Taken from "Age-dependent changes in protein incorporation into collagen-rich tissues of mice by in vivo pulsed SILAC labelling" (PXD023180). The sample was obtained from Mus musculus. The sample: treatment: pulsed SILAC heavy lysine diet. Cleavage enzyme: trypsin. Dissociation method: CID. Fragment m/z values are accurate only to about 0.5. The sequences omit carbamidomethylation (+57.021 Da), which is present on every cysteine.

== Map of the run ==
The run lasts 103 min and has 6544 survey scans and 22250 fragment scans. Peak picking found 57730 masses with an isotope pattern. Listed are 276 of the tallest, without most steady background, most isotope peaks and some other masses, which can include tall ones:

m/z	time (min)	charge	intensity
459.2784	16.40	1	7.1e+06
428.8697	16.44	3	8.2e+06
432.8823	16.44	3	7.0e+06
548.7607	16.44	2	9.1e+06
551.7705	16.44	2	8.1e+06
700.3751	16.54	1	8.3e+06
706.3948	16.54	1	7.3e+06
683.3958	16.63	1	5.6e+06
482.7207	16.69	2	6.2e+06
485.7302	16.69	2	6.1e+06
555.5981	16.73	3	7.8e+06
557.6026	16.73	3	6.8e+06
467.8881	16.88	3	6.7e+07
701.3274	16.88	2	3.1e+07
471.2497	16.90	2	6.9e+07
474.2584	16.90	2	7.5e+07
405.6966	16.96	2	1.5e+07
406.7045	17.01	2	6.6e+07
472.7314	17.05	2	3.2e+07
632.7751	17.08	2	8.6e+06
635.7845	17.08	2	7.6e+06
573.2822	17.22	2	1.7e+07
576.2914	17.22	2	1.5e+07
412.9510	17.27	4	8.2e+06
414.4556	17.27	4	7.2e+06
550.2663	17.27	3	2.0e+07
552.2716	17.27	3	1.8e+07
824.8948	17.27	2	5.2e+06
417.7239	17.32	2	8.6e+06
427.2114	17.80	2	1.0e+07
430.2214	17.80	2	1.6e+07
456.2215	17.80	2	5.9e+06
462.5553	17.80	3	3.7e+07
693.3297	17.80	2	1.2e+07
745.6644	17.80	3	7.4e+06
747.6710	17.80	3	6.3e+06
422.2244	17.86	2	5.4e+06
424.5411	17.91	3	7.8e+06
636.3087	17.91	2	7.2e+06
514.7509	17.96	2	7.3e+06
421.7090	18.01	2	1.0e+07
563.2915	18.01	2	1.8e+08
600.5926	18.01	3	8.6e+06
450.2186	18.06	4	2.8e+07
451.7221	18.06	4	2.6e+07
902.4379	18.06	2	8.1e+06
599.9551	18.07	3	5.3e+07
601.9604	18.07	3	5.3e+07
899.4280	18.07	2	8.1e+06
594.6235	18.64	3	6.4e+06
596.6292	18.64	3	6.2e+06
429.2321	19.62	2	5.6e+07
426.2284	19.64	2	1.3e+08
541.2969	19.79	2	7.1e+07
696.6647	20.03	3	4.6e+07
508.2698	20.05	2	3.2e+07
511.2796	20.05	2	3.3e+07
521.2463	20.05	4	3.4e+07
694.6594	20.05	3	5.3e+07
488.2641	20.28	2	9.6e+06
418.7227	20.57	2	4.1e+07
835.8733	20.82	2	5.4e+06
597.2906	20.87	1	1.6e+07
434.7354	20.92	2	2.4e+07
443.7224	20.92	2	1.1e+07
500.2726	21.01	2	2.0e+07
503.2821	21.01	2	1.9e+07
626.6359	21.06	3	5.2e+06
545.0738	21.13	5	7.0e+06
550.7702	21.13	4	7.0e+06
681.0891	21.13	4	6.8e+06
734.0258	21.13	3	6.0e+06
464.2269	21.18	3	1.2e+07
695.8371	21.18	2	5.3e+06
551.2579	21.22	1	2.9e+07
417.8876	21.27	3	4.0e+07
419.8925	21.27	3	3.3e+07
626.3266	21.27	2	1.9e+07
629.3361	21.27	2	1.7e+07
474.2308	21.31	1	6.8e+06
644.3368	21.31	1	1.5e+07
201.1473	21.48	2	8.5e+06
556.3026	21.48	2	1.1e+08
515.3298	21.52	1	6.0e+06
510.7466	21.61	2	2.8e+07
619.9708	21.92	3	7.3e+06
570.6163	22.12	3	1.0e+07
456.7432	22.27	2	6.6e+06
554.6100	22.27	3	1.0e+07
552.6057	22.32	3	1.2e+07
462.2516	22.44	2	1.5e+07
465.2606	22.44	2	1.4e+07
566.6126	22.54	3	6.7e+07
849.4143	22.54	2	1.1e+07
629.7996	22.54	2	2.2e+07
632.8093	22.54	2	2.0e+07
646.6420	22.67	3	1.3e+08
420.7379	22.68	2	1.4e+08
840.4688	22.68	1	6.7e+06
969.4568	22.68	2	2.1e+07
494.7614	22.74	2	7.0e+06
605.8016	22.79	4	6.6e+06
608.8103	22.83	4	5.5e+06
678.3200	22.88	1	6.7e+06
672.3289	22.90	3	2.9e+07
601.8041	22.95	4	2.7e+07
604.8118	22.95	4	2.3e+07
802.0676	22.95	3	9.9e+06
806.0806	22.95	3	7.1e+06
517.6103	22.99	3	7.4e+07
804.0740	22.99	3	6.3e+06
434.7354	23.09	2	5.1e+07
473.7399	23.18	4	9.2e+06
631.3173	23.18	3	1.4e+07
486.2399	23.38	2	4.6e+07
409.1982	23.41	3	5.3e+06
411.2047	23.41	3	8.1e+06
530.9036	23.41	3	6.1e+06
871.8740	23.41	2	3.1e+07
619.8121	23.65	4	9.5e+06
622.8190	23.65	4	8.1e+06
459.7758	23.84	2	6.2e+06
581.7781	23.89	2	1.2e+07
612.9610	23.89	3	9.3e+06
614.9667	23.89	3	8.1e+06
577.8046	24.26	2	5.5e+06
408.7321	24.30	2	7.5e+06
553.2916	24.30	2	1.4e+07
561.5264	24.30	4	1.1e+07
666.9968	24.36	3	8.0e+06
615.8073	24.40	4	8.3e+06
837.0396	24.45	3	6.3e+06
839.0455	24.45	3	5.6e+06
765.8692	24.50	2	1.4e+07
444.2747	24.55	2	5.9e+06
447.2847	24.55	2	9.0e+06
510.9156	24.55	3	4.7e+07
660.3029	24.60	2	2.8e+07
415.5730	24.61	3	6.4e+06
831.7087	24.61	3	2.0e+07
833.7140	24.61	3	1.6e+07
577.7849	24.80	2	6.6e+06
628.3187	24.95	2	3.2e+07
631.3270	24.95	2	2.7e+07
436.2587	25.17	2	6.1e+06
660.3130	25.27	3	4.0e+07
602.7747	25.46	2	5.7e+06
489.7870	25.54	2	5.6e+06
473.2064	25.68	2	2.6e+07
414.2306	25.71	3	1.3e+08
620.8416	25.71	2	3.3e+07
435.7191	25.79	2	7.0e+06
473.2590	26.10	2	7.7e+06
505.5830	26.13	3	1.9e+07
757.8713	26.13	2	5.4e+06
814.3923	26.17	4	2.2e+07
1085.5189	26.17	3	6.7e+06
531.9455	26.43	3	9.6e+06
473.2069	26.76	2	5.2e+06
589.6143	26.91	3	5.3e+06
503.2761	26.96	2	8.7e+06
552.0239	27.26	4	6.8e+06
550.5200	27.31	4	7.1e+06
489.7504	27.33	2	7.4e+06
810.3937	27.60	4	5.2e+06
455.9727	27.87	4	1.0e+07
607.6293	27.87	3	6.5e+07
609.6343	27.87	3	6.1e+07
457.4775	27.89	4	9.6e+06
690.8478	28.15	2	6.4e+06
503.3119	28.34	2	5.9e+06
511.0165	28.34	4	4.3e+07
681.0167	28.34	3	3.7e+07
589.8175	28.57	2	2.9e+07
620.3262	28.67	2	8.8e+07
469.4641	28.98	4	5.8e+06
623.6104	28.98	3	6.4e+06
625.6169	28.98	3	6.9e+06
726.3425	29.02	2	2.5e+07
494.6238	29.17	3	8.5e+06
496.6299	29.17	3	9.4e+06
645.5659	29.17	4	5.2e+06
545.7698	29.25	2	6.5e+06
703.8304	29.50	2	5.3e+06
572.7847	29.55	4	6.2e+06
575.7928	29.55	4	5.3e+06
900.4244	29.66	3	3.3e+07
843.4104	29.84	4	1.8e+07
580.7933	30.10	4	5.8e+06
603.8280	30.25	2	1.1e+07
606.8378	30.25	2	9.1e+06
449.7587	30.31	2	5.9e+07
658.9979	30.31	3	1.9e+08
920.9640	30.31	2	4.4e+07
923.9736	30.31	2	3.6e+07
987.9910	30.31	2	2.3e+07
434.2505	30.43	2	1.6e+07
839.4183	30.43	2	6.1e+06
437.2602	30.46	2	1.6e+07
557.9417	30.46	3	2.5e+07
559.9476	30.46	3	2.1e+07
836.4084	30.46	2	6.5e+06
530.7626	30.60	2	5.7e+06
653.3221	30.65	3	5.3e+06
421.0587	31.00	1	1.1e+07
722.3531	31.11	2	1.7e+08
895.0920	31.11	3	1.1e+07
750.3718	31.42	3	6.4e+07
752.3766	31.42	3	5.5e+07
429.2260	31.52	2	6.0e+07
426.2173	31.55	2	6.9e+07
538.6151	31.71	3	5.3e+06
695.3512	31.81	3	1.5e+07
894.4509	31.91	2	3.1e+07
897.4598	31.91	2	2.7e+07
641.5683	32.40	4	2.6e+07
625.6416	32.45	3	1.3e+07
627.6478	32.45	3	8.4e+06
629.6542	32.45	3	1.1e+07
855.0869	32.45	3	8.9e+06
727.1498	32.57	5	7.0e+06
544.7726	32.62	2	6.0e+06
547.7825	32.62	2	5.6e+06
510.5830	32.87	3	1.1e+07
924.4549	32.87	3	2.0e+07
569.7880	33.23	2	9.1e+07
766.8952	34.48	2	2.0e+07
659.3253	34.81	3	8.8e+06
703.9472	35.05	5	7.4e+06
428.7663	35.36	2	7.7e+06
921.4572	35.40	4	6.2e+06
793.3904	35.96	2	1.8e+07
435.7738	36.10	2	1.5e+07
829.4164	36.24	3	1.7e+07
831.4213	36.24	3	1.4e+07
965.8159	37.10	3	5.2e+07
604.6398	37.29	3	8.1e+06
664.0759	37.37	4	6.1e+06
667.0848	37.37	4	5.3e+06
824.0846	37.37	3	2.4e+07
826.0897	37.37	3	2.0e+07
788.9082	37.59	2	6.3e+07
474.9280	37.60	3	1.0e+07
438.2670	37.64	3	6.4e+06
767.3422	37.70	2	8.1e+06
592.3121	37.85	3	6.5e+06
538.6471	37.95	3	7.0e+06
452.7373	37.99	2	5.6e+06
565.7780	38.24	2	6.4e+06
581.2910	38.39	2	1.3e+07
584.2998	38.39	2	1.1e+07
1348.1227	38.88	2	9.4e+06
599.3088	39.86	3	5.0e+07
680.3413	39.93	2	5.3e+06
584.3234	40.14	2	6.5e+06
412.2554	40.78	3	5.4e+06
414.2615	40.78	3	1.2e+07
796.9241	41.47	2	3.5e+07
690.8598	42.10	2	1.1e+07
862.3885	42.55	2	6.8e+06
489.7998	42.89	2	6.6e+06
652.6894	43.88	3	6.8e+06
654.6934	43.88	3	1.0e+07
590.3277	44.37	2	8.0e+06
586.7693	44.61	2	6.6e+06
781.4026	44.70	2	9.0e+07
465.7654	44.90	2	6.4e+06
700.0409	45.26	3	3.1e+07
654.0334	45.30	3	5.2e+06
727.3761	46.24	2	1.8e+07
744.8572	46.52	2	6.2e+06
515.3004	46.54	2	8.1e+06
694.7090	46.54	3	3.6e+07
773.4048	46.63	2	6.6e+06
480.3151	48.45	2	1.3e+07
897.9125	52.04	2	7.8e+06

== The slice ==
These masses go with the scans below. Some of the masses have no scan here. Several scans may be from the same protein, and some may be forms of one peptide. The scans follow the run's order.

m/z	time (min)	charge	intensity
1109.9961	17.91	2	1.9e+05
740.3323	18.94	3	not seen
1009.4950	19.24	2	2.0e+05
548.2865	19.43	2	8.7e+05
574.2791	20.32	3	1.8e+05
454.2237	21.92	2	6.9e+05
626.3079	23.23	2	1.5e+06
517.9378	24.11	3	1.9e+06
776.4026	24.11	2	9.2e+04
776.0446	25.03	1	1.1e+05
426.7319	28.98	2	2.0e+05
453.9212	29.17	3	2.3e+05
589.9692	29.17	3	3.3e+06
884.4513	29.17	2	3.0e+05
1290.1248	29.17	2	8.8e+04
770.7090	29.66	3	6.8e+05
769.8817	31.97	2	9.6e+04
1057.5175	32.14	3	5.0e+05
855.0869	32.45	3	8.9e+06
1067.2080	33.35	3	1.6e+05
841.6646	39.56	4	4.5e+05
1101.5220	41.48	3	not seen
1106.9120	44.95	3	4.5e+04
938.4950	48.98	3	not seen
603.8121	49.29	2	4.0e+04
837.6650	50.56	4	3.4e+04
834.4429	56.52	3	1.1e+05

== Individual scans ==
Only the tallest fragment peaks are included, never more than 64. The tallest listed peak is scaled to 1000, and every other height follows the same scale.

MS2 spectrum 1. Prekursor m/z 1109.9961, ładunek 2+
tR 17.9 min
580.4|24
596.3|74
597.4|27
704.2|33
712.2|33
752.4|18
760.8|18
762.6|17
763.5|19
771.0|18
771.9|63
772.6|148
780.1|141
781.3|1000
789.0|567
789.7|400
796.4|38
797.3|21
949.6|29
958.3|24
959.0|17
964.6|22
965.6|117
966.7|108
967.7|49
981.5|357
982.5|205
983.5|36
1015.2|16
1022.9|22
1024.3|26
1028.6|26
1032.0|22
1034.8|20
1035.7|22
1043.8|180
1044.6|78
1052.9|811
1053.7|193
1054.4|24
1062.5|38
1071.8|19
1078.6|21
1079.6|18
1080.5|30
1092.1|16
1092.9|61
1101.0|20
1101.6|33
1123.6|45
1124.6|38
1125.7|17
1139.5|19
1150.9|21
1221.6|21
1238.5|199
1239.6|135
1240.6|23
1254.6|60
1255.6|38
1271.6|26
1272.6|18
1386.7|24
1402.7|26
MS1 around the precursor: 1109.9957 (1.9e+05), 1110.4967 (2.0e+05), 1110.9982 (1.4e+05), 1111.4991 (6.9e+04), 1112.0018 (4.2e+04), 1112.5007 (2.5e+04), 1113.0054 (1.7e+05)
Leading candidate: unassigned

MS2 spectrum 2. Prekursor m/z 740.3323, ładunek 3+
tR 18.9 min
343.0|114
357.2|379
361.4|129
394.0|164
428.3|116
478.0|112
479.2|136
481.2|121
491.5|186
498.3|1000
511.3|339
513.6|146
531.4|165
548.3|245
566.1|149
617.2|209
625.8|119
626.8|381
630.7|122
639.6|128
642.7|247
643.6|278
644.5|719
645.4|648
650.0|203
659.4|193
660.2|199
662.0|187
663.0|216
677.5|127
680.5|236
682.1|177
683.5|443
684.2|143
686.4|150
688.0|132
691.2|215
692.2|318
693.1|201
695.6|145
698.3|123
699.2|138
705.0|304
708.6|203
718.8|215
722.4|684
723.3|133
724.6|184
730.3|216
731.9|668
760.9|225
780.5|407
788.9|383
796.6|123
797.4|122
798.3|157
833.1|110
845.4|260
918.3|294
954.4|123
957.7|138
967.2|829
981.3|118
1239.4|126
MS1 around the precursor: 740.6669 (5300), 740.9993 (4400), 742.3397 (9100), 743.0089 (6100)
Leading candidate: no peptide assigned

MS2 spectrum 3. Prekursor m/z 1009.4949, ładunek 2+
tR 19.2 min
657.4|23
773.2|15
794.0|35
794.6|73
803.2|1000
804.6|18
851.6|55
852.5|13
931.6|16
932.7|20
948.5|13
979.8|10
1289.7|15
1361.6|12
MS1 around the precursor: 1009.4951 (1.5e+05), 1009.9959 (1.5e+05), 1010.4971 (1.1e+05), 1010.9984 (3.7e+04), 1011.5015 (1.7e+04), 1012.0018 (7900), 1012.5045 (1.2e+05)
Leading candidate: GPSGDP[Oxidation]GKP[Oxidation]GERGHP[Oxidation]GLAGAR
Certainty: 0.35
Other contenders: none
Protein: Collagen alpha-2(I) chain (Col1a2, Q01149), if the peptide is right
Ions assigned: y16 2+ 803.2, y8 794.6, y9 851.6, y16-H2O 2+ 794.0, y7 657.4, y9 iso1 852.5, b14 1361.6

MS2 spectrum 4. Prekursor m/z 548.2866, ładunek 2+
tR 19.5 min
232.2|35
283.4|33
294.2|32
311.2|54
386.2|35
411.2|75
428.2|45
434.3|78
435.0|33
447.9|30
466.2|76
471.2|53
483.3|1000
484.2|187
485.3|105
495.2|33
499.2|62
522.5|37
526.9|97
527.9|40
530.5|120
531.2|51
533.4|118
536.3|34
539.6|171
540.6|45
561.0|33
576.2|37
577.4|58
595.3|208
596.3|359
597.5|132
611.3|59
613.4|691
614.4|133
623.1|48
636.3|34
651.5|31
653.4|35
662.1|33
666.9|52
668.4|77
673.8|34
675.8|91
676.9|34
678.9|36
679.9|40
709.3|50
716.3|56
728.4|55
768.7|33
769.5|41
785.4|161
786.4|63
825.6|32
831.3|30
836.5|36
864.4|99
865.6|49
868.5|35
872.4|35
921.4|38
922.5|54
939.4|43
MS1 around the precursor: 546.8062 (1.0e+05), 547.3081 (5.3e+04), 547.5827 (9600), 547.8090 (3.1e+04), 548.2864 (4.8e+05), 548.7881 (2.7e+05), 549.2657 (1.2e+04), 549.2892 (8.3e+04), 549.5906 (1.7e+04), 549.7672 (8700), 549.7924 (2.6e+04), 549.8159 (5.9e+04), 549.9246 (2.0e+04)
Leading candidate: GPRGDQGPVGR
Certainty: 0.99
Other contenders: none
Protein: Collagen alpha-2(I) chain (Col1a2, Q01149)
Ions assigned: b5 483.3, y6 613.4, y6-NH3 596.3, y6-H2O 595.3, b5 iso1 484.2, p-H2O 2+ 539.6, y8 785.4, y6 iso1 614.4, y6-NH3 iso1 597.5, y5 485.3, b9 864.4, b7 668.4, b5-NH3 466.2, y4-NH3 411.2, y8 iso1 786.4, b6 611.3, y7 728.4, b3 311.2, b9 iso1 865.6, y4 428.2, b10 921.4, a9 836.5, y2 232.2, b3-NH3 294.2

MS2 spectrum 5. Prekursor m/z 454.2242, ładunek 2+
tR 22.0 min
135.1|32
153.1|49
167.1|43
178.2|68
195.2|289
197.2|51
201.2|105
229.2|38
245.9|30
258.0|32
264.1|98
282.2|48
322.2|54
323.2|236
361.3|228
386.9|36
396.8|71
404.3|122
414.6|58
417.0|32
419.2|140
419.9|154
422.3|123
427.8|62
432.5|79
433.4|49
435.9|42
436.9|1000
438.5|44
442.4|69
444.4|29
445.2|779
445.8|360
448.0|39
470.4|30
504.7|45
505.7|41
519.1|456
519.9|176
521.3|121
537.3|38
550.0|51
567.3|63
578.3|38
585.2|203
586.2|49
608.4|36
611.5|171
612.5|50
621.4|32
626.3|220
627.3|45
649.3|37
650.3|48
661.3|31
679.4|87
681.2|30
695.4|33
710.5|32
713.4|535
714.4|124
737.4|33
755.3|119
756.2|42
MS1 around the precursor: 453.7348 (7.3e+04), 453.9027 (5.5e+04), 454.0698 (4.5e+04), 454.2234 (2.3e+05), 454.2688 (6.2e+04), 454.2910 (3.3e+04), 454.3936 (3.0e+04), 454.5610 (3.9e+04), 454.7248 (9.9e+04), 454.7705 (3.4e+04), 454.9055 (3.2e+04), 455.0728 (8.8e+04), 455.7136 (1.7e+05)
Leading candidate: GHSGMDGLK[Label:13C(6)]
Certainty: 0.99
Other contenders: none
Protein: Collagen alpha-2(I) chain (Col1a2, Q01149)
Ions assigned: p-H2O 2+ 445.2, y7 713.4, b2 195.2, y3 323.2, y6 626.3, b6 585.2, y7 iso1 714.4, b8 755.3, b3-H2O 264.1, b6-H2O 567.3, b6 iso1 586.2, y1 153.1, b3 282.2, y6 iso1 627.3, a2 167.1, b8 iso1 756.2, y7-H2O 695.4, b8-H2O 737.4, y1-H2O 135.1

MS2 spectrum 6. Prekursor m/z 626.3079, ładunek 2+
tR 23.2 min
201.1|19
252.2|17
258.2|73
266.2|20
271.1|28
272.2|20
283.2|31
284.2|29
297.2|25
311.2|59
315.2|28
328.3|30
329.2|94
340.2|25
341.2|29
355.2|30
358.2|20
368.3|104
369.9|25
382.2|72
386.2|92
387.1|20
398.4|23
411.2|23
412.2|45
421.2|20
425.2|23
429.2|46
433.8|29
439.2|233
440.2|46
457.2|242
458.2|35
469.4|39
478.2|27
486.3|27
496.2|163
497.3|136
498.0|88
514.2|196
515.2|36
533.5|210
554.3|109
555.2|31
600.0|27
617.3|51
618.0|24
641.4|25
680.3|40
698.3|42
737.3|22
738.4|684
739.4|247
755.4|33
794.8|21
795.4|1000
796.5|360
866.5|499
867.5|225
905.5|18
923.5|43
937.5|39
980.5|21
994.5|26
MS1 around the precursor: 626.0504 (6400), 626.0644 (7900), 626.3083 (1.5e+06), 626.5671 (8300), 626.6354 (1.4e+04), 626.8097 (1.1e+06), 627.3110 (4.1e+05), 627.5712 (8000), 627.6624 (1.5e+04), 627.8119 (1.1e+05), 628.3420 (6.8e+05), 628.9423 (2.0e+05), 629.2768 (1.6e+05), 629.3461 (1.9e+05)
Leading candidate: GEAGAAGPSGPAGPR
Certainty: 0.99
Other contenders: none
Protein: Collagen alpha-2(I) chain (Col1a2, Q01149)
Ions assigned: y9 795.4, y8 738.4, y10 866.5, y9 iso1 796.5, y8 iso1 739.4, b6 457.2, b6-H2O 439.2, y10 iso1 867.5, y13 2+ 533.5, b7 514.2, b7-H2O 496.2, y6 554.3, b5-H2O 368.3, y3 329.2, b5 386.2, b3 258.2, y4-H2O 382.2, y3-H2O 311.2, p-H2O 2+ 617.3, a6 429.2, b12 923.5, b9 698.3, b9-H2O 680.3, y11 937.5, y11 2+ 469.4, b7 iso1 515.2, b6 iso1 458.2, b10 755.4, y6 iso1 555.2, y10 2+ 433.8, b4 315.2, a7 486.3, y12 994.5, b4-H2O 297.2, y7 641.4, y9 2+ 398.4, b10-H2O 737.3, b13 980.5, b5 iso1 387.1, y2 272.2, a5 358.2, b12-H2O 905.5

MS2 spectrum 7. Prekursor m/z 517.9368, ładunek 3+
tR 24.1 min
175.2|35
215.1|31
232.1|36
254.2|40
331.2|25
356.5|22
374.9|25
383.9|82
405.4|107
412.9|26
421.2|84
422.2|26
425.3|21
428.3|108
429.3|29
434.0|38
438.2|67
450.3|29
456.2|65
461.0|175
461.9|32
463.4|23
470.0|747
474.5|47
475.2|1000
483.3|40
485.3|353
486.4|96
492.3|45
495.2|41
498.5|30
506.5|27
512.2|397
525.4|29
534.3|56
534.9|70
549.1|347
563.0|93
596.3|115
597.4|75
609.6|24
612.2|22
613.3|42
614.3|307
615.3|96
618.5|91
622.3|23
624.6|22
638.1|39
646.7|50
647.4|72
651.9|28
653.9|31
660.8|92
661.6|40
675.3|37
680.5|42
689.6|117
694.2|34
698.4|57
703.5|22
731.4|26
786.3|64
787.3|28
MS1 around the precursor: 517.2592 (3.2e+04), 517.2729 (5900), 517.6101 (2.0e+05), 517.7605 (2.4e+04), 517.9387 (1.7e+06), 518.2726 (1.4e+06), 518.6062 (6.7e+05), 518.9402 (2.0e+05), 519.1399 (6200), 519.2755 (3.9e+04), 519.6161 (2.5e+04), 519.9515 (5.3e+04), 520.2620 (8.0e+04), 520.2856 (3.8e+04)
Against scan 4, the neutral mass is about 456.23 Da heavier. Recurring here: scan 4's y2, y4 and y5.
Leading candidate: EGIRGPRGDQ[Deamidated]GPVGR
Certainty: 0.98
Other contenders: none
Protein: Collagen alpha-2(I) chain (Col1a2, Q01149)
Ions assigned: y14 3+ 475.2, b9 2+ 470.0, p-H2O 3+ 512.2, y5 485.3, y11 2+ 549.1, y6 614.3, b9-H2O 2+ 461.0, b14 2+ 689.6, y6-H2O 596.3, y4 428.3, y6 iso1 615.3, y5 iso1 486.4, b11 2+ 563.0, b13 2+ 660.8, b7 2+ 383.9, b4 456.2, y8 786.3, b10 2+ 534.3, b5-H2O 495.2, y2 232.1, y1 175.2, y4 iso1 429.3, y8 iso1 787.3, y3 331.2

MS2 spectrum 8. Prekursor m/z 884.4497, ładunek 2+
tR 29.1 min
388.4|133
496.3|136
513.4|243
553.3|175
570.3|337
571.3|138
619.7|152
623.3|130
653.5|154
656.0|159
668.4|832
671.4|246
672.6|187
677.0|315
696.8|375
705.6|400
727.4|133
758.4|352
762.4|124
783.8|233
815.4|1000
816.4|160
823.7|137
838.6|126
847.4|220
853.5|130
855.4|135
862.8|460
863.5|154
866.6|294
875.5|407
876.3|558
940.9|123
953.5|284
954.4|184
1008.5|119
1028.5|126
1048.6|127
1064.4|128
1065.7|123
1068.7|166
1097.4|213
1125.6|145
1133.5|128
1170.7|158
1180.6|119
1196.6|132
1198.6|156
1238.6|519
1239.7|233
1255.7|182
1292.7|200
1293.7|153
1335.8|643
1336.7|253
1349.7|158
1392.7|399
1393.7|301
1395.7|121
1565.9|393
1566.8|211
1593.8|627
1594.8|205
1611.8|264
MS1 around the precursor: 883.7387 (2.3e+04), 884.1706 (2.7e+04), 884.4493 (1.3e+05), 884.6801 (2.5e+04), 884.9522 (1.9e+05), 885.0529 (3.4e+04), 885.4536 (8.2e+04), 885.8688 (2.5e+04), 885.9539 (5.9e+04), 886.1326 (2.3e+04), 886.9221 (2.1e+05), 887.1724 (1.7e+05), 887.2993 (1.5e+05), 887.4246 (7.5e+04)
Leading candidate: AGVM[Oxidation]GPPGNRGSTGPAGIR
Certainty: 0.95
Other contenders: none
Protein: Collagen alpha-2(I) chain (Col1a2, Q01149)
Ions assigned: y9 815.4, b18 1593.8, p-NH3 2+ 876.3, p-H2O 2+ 875.5, y8 758.4, y6 570.3, b15 2+ 677.0, y15 1393.7, b10 953.5, y14 1336.7, y7 671.4, y5 513.4, y13 1239.7, b12 1097.4, b18 iso1 1594.8, b10 iso1 954.4, b14 1255.7, y6-NH3 553.3, y9 iso1 816.4, b13 1198.6, y12-NH3 1125.6, y6 iso1 571.3, y5-NH3 496.3, a16 1395.7, b13-H2O 1180.6

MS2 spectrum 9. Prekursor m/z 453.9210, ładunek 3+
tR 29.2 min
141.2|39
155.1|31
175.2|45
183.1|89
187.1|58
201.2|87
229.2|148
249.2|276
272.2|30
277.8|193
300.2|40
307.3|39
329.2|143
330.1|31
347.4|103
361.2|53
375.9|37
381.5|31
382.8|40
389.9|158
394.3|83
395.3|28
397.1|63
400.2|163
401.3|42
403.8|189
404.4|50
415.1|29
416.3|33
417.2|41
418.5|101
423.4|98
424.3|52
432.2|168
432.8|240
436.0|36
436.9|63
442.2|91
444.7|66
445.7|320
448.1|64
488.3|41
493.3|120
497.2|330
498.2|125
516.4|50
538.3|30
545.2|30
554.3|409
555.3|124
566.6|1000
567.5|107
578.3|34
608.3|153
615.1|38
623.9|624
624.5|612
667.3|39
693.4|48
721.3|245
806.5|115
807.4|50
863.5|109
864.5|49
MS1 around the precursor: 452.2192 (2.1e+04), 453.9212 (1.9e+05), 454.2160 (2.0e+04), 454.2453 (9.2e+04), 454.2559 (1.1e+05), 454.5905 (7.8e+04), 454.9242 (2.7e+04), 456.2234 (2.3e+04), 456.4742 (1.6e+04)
Leading candidate: IDGRPGPIGPAGPR
Certainty: 0.99
Other contenders: none
Protein: Collagen alpha-2(I) chain (Col1a2, Q01149)
Ions assigned: y12 2+ 566.6, y13 2+ 623.9, y6 554.3, y5 497.2, y5 2+ 249.2, y6 2+ 277.8, b8 2+ 403.8, b9 2+ 432.2, y4 400.2, b2 229.2, y3 329.2, y5 iso1 498.2, y6 iso1 555.3, b8 806.5, b9 863.5, b7 2+ 347.4, b9-H2O 2+ 423.4, b4 442.2, b8 iso1 807.4, b11 2+ 516.4, b9 iso1 864.5, b7 693.4, y1 175.2, y4 iso1 401.3, y8 2+ 382.8, y7 667.3, y2 272.2

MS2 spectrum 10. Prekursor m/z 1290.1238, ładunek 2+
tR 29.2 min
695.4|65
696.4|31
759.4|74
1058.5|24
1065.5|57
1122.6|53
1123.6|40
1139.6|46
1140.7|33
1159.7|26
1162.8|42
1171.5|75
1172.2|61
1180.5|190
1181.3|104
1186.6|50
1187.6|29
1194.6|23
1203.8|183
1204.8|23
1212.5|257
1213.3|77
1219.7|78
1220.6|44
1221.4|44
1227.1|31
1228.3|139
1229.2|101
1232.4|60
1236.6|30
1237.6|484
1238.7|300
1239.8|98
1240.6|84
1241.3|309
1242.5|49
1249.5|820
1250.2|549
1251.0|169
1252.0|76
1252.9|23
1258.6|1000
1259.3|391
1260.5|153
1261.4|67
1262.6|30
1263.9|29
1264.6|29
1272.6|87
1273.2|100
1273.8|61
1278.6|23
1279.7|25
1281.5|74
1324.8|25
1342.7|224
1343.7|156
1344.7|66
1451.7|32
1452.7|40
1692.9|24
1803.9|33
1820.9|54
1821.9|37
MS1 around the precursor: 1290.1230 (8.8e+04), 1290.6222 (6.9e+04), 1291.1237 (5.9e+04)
Leading candidate: GSTGPAGIRGPNGDAGRP[Oxidation]GEP[Oxidation]GLM[Oxidation]GPR
Certainty: 0.25
Other contenders: GSTGPAGIRGPNGDAGRP[Oxidation]GEP[Oxidation]GLMGP[Oxidation]R [0.15]
Protein: Collagen alpha-2(I) chain (Col1a2, Q01149), if the peptide is right
Ions assigned, taking the likeliest candidate: b14 1237.6, b14 iso1 1238.7, y13 1342.7, y13 iso1 1343.7, b14-H2O 1219.7, y7 759.4, b12 1065.5, b20 1820.9, b13 1122.6, b13 iso1 1123.6, b20 iso1 1821.9, b20-NH3 1803.9, y13-H2O 1324.8, y10 1058.5

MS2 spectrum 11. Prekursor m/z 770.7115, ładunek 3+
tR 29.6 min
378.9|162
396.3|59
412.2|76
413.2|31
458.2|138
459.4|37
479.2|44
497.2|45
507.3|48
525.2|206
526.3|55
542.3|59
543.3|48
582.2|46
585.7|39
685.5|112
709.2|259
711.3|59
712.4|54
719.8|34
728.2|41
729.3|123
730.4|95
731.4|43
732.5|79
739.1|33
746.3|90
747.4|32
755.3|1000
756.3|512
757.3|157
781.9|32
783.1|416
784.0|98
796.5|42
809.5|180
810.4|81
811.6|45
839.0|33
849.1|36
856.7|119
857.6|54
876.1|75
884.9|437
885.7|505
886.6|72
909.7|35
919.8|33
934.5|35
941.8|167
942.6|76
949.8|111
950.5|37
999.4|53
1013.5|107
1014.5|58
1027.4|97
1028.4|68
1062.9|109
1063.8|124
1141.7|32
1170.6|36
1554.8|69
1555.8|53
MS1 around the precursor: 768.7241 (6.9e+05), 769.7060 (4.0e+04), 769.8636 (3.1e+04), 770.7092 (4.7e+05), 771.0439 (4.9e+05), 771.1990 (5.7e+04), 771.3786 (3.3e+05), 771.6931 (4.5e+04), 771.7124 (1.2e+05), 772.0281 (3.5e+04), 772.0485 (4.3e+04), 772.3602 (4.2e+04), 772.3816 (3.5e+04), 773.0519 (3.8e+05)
Leading candidate: no reliable match

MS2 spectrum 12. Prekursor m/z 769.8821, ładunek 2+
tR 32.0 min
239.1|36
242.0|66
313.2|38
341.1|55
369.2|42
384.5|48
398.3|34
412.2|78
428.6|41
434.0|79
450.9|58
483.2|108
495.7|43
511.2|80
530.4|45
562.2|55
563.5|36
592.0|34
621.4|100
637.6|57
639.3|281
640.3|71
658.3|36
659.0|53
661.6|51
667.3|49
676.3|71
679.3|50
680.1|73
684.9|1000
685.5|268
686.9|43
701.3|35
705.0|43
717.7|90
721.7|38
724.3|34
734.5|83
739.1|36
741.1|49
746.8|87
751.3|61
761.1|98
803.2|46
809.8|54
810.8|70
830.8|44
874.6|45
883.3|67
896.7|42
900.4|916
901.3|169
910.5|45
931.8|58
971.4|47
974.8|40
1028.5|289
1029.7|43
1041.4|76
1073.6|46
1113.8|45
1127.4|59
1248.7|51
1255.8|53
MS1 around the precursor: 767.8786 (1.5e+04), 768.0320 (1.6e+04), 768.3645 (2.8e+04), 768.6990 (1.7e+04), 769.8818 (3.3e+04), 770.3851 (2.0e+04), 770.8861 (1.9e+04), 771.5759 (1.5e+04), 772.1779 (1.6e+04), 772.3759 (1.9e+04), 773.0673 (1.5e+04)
Leading candidate: GIP[Oxidation]GAVGAP[Oxidation]GPAGASGDR
Certainty: 0.55
Other contenders: GIP[Oxidation]GAVGAPGP[Oxidation]AGASGDR [0.20]
Protein: Collagen alpha-2(I) chain (Col1a2, Q01149), if the peptide is right
Ions assigned, taking the likeliest candidate: y16 2+ 684.9, y10 900.4, y12 1028.5, b8 639.3, y10 iso1 901.3, a6 483.2, b8-H2O 621.4, p-H2O 2+ 761.1, b6 511.2, b5 412.2, b8 iso1 640.3, y10-NH3 883.3, y13 1127.4, y6 562.2, b4 341.1, y11 971.4, y12 iso1 1029.7, a4 313.2, a9 724.3

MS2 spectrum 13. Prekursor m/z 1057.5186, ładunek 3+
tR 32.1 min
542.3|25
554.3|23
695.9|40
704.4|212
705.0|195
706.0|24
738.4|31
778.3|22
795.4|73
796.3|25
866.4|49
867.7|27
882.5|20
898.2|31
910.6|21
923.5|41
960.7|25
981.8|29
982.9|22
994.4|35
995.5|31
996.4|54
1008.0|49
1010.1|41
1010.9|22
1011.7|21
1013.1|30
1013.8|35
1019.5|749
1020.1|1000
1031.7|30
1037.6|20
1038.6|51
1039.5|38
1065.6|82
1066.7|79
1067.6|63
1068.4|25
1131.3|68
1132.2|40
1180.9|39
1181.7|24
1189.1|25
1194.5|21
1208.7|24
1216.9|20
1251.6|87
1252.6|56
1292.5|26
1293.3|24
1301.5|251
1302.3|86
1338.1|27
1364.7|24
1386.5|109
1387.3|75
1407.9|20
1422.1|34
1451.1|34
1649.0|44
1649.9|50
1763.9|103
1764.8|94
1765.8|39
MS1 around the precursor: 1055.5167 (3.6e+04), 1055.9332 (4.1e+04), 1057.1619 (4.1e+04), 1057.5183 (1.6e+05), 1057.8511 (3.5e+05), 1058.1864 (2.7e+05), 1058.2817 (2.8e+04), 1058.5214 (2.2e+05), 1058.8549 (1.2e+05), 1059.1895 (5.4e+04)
Against scan 6, the neutral mass is about 1918.93 Da heavier. Shared peaks include that scan's y6, y8, y9, y10 and y12.
Leading candidate: DGARGIP[Oxidation]GAVGAP[Oxidation]GPAGASGDRGEAGAAGPSGPAGPR
Certainty: 0.60
Other contenders: none
Protein: Collagen alpha-2(I) chain (Col1a2, Q01149), if the peptide is right
Ions assigned: y36 3+ 1019.5, y31 2+ 1301.5, y16 2+ 704.4, y33 2+ or b33 2+ 1386.5, b21 1763.9, b21 iso1 1764.8, y15 1251.6, y13 1065.6, y9 795.4, y15 iso1 1252.6, b12 1038.6, y10 866.4, b12 iso1 1039.5, y12 994.4, y8 738.4, y9 iso1 796.3, a6 542.3, y6 554.3, y14 1194.5, b10 910.6, y16 1407.9

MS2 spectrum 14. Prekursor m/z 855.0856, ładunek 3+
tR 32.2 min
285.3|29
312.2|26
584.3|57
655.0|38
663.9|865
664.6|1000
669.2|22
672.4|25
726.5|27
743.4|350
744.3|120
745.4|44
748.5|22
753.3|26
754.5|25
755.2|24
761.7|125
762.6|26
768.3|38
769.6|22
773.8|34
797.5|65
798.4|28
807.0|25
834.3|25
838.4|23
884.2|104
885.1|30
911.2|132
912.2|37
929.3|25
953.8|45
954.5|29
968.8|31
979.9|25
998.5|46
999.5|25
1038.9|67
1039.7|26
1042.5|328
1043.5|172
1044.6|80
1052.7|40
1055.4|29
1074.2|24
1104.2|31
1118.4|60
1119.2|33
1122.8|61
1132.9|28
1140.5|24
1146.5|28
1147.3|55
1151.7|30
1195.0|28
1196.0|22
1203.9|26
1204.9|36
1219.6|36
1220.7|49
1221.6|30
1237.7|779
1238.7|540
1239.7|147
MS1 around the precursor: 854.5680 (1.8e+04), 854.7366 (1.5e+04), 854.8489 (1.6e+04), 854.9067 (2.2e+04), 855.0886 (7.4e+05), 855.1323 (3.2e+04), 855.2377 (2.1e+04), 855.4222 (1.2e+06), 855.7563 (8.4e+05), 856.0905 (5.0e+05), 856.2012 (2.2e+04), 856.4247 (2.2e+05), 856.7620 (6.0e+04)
Leading candidate: GSTGPAGIRGPNGDAGRP[Oxidation]GEP[Oxidation]GLMGPR
Certainty: 0.35
Other contenders: GSTGPAGIRGPNGDAGRP[Oxidation]GEPGLM[Oxidation]GPR [0.05]
Protein: Collagen alpha-2(I) chain (Col1a2, Q01149), if the peptide is right
Ions assigned, taking the likeliest candidate: y13 2+ 663.9, b14 1237.7, b14 iso1 1238.7, y7 743.4, y10 1042.5, y10 iso1 1043.5, b20 2+ 911.2, b17 2+ 761.7, y7 iso1 744.3, y18 2+ 884.2, b9 797.5, b23 2+ 1052.7, b14-H2O 1219.6, b4-H2O 285.3, b9 iso1 798.4, y3-NH3 312.2

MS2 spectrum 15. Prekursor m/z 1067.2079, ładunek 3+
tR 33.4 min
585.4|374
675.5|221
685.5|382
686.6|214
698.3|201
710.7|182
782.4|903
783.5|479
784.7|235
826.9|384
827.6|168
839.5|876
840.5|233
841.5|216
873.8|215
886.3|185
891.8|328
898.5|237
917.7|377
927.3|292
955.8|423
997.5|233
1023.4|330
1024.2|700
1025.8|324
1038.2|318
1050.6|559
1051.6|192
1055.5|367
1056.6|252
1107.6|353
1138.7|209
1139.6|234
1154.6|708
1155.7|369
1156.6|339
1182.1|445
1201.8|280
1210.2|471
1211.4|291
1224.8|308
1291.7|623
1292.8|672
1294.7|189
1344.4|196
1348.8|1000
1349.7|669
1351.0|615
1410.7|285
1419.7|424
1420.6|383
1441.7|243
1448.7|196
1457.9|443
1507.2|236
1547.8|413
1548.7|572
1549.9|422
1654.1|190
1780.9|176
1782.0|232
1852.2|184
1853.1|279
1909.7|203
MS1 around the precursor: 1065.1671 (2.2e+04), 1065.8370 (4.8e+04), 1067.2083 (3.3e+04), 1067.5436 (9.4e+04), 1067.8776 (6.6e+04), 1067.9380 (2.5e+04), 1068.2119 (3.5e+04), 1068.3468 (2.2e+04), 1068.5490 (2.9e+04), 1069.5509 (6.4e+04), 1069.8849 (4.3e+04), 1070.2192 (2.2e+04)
Leading candidate: no peptide assigned

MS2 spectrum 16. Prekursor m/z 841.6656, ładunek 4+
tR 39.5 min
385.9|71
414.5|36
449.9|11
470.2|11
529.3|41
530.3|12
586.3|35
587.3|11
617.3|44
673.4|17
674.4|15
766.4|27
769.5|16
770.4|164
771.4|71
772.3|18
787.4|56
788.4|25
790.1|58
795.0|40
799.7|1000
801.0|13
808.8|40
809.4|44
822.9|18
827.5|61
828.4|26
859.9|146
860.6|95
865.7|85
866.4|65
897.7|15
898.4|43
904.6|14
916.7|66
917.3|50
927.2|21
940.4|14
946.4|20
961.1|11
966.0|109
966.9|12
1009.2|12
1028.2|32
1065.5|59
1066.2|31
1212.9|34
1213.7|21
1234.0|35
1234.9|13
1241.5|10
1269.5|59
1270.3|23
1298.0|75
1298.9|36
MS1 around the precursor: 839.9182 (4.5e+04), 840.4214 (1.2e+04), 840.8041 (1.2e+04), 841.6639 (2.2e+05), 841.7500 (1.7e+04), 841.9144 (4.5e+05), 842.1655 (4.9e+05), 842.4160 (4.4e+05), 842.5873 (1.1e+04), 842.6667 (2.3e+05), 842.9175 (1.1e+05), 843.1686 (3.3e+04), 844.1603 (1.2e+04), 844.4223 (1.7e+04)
Leading candidate: GLP[Oxidation]GEFGLP[Oxidation]GP[Oxidation]AGPRGERGTP[Oxidation]GESGAAGPSGPIGSR
Certainty: 0.20
Other contenders: GLP[Oxidation]GEFGLP[Oxidation]GPAGP[Oxidation]RGERGTP[Oxidation]GESGAAGPSGPIGSR [0.20]
Protein: Collagen alpha-2(I) chain (Col1a2, Q01149), if the peptide is right
Ions assigned, taking the likeliest candidate: y8 770.4, y28 3+ 859.9, b28 3+ 865.7, y8 2+ 385.9, y8 iso1 771.4, y9 827.5, b8 787.4, y9-H2O 809.4, b6 617.3, y5 529.3, y6 586.3, y9 iso1 828.4, b8 iso1 788.4, y5 iso1 530.3, y6 iso1 587.3, b5 470.2

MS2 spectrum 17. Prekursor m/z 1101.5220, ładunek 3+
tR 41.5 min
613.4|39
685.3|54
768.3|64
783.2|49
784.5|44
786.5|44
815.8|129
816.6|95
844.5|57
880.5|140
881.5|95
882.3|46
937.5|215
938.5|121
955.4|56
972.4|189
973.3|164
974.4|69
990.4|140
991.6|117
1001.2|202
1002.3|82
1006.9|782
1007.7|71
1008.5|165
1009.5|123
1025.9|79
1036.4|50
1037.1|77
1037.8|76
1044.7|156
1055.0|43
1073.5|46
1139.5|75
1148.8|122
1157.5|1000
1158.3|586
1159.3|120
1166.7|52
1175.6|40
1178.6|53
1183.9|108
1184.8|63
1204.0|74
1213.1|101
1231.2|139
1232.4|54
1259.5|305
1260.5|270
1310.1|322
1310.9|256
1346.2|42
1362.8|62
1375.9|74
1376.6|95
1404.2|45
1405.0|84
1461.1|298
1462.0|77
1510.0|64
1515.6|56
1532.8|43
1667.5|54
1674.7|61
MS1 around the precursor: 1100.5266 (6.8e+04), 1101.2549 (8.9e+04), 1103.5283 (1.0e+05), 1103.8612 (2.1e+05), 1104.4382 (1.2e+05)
Leading candidate: GDGGPP[Oxidation]GMTGFP[Oxidation]GAAGRTGPP[Oxidation]GPSGIAGPP[Oxidation]GPP[Oxidation]GAAGK
Certainty: 0.30
Other contenders: none
Protein: Collagen alpha-2(I) chain (Col1a2, Q01149), if the peptide is right
Ions assigned: y27 2+ 1157.5, y30 2+ 1310.1, y29 2+ 1259.5, y11 937.5, y23 2+ 1001.2, b11-H2O 972.4, y12 1008.5, y10 880.5, b11 990.4, y19 2+ 815.8, y12 iso1 1009.5, y11 iso1 938.5, b27 2+ 1183.9, y10 iso1 881.5, b9-H2O 768.3, y16 1362.8, b17 1515.6, b8 685.3, y14 1178.6, y32 2+ 1404.2, y18 1532.8, y7 613.4

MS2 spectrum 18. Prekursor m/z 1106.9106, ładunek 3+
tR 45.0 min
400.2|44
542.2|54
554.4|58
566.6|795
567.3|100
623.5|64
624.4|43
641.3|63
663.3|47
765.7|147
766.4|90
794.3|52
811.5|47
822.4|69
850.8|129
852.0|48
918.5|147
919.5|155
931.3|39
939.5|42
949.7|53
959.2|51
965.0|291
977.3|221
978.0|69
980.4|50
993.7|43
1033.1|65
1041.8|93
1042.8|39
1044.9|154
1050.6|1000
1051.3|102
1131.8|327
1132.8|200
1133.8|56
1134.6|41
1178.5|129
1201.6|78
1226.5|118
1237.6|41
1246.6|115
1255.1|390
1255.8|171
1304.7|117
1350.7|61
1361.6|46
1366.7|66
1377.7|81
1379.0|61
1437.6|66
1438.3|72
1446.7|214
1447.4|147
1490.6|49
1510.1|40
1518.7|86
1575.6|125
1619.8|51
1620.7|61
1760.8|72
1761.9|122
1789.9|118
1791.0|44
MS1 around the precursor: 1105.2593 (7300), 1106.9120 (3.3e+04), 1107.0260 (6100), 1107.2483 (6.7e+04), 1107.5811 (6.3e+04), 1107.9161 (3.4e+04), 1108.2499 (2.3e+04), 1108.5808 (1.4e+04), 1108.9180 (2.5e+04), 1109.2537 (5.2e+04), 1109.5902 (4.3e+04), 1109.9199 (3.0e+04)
Leading candidate: GLP[Oxidation]GSP[Oxidation]GNVGPSGKEGPVGLP[Oxidation]GIDGRPGPIGPAGPR
Certainty: 0.70
Other contenders: none
Protein: Collagen alpha-2(I) chain (Col1a2, Q01149), if the peptide is right
Ions assigned: y34 3+ 1050.6, y27 2+ 1255.1, y12 1131.8, y21 2+ 977.3, y31 2+ 1446.7, y12 iso1 1132.8, y16 2+ 765.7, y10 918.5, y18 2+ 850.8, a20 1761.9, y26 2+ 1226.5, b20 1789.9, y28 2+ 1304.7, y13 1246.6, y18 3+ 567.3, y22 2+ 1041.8, y33 2+ 1518.7, b26 2+ 1201.6, b15 1366.7, b18 iso1 1620.7, y6 554.4, b9-NH3 794.3, b18 1619.8, b22 2+ 980.4, b9 811.5, b20 iso1 1791.0, y4 400.2, y20-H2O 2+ 939.5, b14 1237.6

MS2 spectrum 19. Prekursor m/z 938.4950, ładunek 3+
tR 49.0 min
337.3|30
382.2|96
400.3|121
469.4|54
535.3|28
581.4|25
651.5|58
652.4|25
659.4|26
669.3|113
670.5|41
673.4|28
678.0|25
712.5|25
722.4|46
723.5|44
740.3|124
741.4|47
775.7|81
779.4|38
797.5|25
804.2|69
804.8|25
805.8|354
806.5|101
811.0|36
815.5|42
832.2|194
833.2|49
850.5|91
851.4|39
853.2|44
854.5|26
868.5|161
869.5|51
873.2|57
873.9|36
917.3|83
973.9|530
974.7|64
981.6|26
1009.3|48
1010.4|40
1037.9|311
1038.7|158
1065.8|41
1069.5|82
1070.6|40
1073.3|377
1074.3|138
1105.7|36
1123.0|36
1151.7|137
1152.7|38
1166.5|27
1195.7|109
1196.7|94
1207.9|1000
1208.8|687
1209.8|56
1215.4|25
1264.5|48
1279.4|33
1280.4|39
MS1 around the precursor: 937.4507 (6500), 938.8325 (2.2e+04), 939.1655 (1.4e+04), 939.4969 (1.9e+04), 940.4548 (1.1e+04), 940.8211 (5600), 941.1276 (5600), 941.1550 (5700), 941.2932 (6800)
Leading candidate: GATGLP[Oxidation]GVAGAP[Oxidation]GLP[Oxidation]GPRGIP[Oxidation]GPAGAAGATGAR
Certainty: 0.35
Other contenders: none
Protein: Collagen alpha-2(I) chain (Col1a2, Q01149), if the peptide is right
Ions assigned: y28 2+ 1207.9, y22 2+ 973.9, y25 2+ 1073.3, y28 3+ 805.8, y24 2+ 1037.9, y19 2+ 832.2, b11 868.5, b14 1151.7, b9 740.3, b5 400.3, b8 669.3, b5-H2O 382.2, b11-H2O 850.5, y21 2+ 917.3, y13 1069.5, y18 2+ 775.7, b8-H2O 651.5, b20 2+ 873.2, b11 iso1 869.5, y23 2+ 1009.3, b9 iso1 741.4, b9-H2O 722.4, b8 iso1 670.5, b11-H2O iso1 851.4, b14 iso1 1152.7, b12 981.6, b10 797.5, b8-H2O iso1 652.4

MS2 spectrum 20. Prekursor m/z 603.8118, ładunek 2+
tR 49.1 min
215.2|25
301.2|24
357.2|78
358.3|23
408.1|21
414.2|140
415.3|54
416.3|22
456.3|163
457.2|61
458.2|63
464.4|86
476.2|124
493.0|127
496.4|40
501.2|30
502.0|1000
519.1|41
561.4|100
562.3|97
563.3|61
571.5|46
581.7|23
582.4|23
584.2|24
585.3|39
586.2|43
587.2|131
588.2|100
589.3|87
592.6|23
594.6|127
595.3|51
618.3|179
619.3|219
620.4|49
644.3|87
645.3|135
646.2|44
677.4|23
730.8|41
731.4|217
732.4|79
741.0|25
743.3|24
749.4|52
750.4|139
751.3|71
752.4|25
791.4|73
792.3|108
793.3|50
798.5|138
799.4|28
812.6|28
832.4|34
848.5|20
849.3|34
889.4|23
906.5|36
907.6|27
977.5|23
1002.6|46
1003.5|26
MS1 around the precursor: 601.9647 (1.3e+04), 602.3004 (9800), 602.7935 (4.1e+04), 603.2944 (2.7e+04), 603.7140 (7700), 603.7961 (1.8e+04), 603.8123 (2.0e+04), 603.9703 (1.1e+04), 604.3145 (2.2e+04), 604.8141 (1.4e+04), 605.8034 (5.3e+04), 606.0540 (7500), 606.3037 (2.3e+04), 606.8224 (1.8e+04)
Leading candidate: GFP[Oxidation]GTP[Oxidation]GLPGFK
Certainty: 0.85
Other contenders: none
Protein: Collagen alpha-2(I) chain (Col1a2, Q01149)
Ions assigned: y10 2+ 502.0, y7 731.4, y6 618.3, p-H2O 2+ 594.6, y10-H2O 2+ 493.0, b5 476.2, y5 561.4, y7 iso1 732.4, b4-H2O 357.2, b5-H2O 458.2, y10 1002.6, y8 832.4, y10 iso1 1003.5, b4-H2O iso1 358.3, y9 889.4

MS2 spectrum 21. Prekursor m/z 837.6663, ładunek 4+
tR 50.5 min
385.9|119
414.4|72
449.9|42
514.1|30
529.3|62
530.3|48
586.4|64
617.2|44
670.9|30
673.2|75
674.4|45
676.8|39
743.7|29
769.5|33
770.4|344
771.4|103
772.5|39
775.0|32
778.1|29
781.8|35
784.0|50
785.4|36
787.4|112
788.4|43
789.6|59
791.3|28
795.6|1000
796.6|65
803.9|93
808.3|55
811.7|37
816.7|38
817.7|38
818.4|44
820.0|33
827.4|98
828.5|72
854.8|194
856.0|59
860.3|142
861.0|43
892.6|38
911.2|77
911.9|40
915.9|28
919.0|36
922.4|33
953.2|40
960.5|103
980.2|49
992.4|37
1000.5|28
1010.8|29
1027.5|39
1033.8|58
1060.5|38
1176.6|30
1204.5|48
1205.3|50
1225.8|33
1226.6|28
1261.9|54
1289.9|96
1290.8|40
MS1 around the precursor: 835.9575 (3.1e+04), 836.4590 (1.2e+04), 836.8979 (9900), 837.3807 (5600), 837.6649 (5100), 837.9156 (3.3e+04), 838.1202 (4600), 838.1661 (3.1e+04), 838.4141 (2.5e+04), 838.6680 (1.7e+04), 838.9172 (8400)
Leading candidate: GLP[Oxidation]GEFGLP[Oxidation]GPAGPRGERGTP[Oxidation]GESGAAGPSGPIGSR
Certainty: 0.25
Other contenders: GLP[Oxidation]GEFGLP[Oxidation]GP[Oxidation]AGPRGERGTPGESGAAGPSGPIGSR [0.05]; GLP[Oxidation]GEFGLP[Oxidation]GPAGP[Oxidation]RGERGTPGESGAAGPSGPIGSR [0.05]
Protein: Collagen alpha-2(I) chain (Col1a2, Q01149), if the peptide is right
Ions assigned, taking the likeliest candidate: y8 770.4, b28 3+ 860.3, y8 2+ 385.9, b8 787.4, y8 iso1 771.4, y9 827.4, b28 2+ 1289.9, y6 586.4, y5 529.3, b6 617.2, b8 iso1 788.4

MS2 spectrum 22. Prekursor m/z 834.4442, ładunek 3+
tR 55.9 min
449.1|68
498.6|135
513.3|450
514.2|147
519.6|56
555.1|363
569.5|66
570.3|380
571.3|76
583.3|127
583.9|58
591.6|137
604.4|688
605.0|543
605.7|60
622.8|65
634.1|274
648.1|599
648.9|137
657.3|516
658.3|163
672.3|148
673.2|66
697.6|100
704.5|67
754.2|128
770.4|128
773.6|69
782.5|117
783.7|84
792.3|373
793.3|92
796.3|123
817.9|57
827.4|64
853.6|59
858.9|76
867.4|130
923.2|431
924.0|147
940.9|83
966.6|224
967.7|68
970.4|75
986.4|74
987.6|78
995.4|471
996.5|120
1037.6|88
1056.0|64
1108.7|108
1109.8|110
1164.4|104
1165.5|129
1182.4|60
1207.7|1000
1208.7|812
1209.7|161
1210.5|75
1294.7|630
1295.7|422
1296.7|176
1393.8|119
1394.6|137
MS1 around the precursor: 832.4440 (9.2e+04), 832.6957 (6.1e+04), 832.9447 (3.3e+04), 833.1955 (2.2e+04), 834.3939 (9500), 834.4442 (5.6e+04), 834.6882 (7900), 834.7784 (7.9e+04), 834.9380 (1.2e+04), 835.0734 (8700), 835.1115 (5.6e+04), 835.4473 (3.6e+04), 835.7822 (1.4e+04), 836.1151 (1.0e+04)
Leading candidate: GERGLP[Oxidation]GIAGALGEP[Oxidation]GPLGISGPP[Oxidation]GAR
Certainty: 0.60
Other contenders: none
Protein: Collagen alpha-2(I) chain (Col1a2, Q01149), if the peptide is right
Ions assigned: y13 1207.7, y13 iso1 1208.7, y13 2+ 604.4, b14 1294.7, b14 2+ 648.1, y7 657.3, y22 2+ or b22 2+ 995.4, y5 or b5 513.3, b20 2+ 923.2, b14 iso1 1295.7, y6 570.3, b12 2+ 555.1, b21 2+ 966.6, y7 iso1 658.3, b11 2+ 498.6, b9 867.4, b13 1165.5, y8 770.4, y16 2+ 754.2, b13 2+ 583.3, b8 796.3, y15 1393.8, b12 1108.7, b26 2+ 1164.4, y15 2+ 697.6, y11 1037.6, y6 iso1 571.3, b15 2+ 704.5, y9 827.4, y19 2+ 853.6, y18 2+ 817.9

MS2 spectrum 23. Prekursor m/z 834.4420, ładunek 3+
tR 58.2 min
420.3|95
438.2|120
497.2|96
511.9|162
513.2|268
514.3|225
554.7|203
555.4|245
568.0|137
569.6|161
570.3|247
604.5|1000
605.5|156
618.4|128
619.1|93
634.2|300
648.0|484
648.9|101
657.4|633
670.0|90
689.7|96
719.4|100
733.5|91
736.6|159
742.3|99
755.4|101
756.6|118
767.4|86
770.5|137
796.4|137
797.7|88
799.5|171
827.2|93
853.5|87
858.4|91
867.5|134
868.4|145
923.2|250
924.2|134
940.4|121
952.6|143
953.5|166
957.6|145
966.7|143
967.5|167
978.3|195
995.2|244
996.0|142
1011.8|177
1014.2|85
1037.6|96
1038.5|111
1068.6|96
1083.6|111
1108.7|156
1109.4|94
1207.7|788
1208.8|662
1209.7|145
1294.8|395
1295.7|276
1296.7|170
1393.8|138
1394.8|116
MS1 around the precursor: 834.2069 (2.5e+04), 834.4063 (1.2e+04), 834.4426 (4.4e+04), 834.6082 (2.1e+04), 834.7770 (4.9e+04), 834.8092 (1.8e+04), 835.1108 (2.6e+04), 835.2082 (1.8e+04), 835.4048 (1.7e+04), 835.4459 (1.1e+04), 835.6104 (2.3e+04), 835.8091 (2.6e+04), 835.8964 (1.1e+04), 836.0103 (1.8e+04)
Leading candidate: GERGLP[Oxidation]GIAGALGEP[Oxidation]GPLGISGPP[Oxidation]GAR
Certainty: 0.70
Other contenders: none
Protein: Collagen alpha-2(I) chain (Col1a2, Q01149), if the peptide is right
Ions assigned: y13 2+ 604.5, y13 1207.7, y13 iso1 1208.8, y7 657.4, b14 2+ 648.0, b14 1294.8, b14 iso1 1295.7, y5 or b5 513.2, b20 2+ 923.2, y6 570.3, y22 2+ or b22 2+ 995.2, b12 1108.7, b21-H2O 2+ 957.6, b21 2+ 966.7, y15 1393.8, y8 770.5, b8 796.4, b9 867.5, y10 940.4, y15 iso1 1394.8, y11 1037.6, y19 2+ 853.5

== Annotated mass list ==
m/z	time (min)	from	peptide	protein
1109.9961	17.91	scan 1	unknown	-
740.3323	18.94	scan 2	unknown	-
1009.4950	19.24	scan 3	GPSGDP[Oxidation]GKP[Oxidation]GERGHP[Oxidation]GLAGAR (only a guess)	Col1a2, if the peptide is right
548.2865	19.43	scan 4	GPRGDQGPVGR	Col1a2
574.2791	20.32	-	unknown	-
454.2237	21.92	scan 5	GHSGMDGLK[Label:13C(6)]	Col1a2
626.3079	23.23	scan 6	GEAGAAGPSGPAGPR	Col1a2
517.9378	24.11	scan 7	EGIRGPRGDQ[Deamidated]GPVGR	Col1a2
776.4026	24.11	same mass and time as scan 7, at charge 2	EGIRGPRGDQ[Deamidated]GPVGR	Col1a2
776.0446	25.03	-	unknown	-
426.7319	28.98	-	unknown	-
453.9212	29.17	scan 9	IDGRPGPIGPAGPR	Col1a2
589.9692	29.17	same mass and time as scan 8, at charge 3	AGVM[Oxidation]GPPGNRGSTGPAGIR	Col1a2
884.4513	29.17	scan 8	AGVM[Oxidation]GPPGNRGSTGPAGIR	Col1a2
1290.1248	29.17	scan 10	GSTGPAGIRGPNGDAGRP[Oxidation]GEP[Oxidation]GLM[Oxidation]GPR (only a guess)	Col1a2, if the peptide is right
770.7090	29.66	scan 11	unknown	-
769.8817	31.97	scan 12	GIP[Oxidation]GAVGAP[Oxidation]GPAGASGDR (uncertain)	Col1a2, if the peptide is right
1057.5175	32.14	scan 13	DGARGIP[Oxidation]GAVGAP[Oxidation]GPAGASGDRGEAGAAGPSGPAGPR (uncertain)	Col1a2, if the peptide is right
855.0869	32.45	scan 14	GSTGPAGIRGPNGDAGRP[Oxidation]GEP[Oxidation]GLMGPR (only a guess)	Col1a2, if the peptide is right
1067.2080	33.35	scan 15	unknown	-
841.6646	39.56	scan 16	GLP[Oxidation]GEFGLP[Oxidation]GP[Oxidation]AGPRGERGTP[Oxidation]GESGAAGPSGPIGSR (only a guess)	Col1a2, if the peptide is right
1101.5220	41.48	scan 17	GDGGPP[Oxidation]GMTGFP[Oxidation]GAAGRTGPP[Oxidation]GPSGIAGPP[Oxidation]GPP[Oxidation]GAAGK (only a guess)	Col1a2, if the peptide is right
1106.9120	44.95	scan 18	GLP[Oxidation]GSP[Oxidation]GNVGPSGKEGPVGLP[Oxidation]GIDGRPGPIGPAGPR (uncertain)	Col1a2, if the peptide is right
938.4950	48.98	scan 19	GATGLP[Oxidation]GVAGAP[Oxidation]GLP[Oxidation]GPRGIP[Oxidation]GPAGAAGATGAR (only a guess)	Col1a2, if the peptide is right
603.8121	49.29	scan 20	GFP[Oxidation]GTP[Oxidation]GLPGFK	Col1a2
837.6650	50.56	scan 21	GLP[Oxidation]GEFGLP[Oxidation]GPAGPRGERGTP[Oxidation]GESGAAGPSGPIGSR (only a guess)	Col1a2, if the peptide is right
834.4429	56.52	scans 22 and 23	GERGLP[Oxidation]GIAGALGEP[Oxidation]GPLGISGPP[Oxidation]GAR (uncertain)	Col1a2, if the peptide is right

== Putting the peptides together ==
- Scans 4, 5, 6, 7, 8, 9 and 20: 7 peptides of Collagen alpha-2(I) chain (Col1a2, Q01149). These scans cover residues 172-183, 187-195, 420-438, 479-492, 700-714 and 822-836 of its 1372 residues. Scans 3, 10, 12, 13, 14, 16, 17, 18, 19, 21, 22 and 23 may belong here too.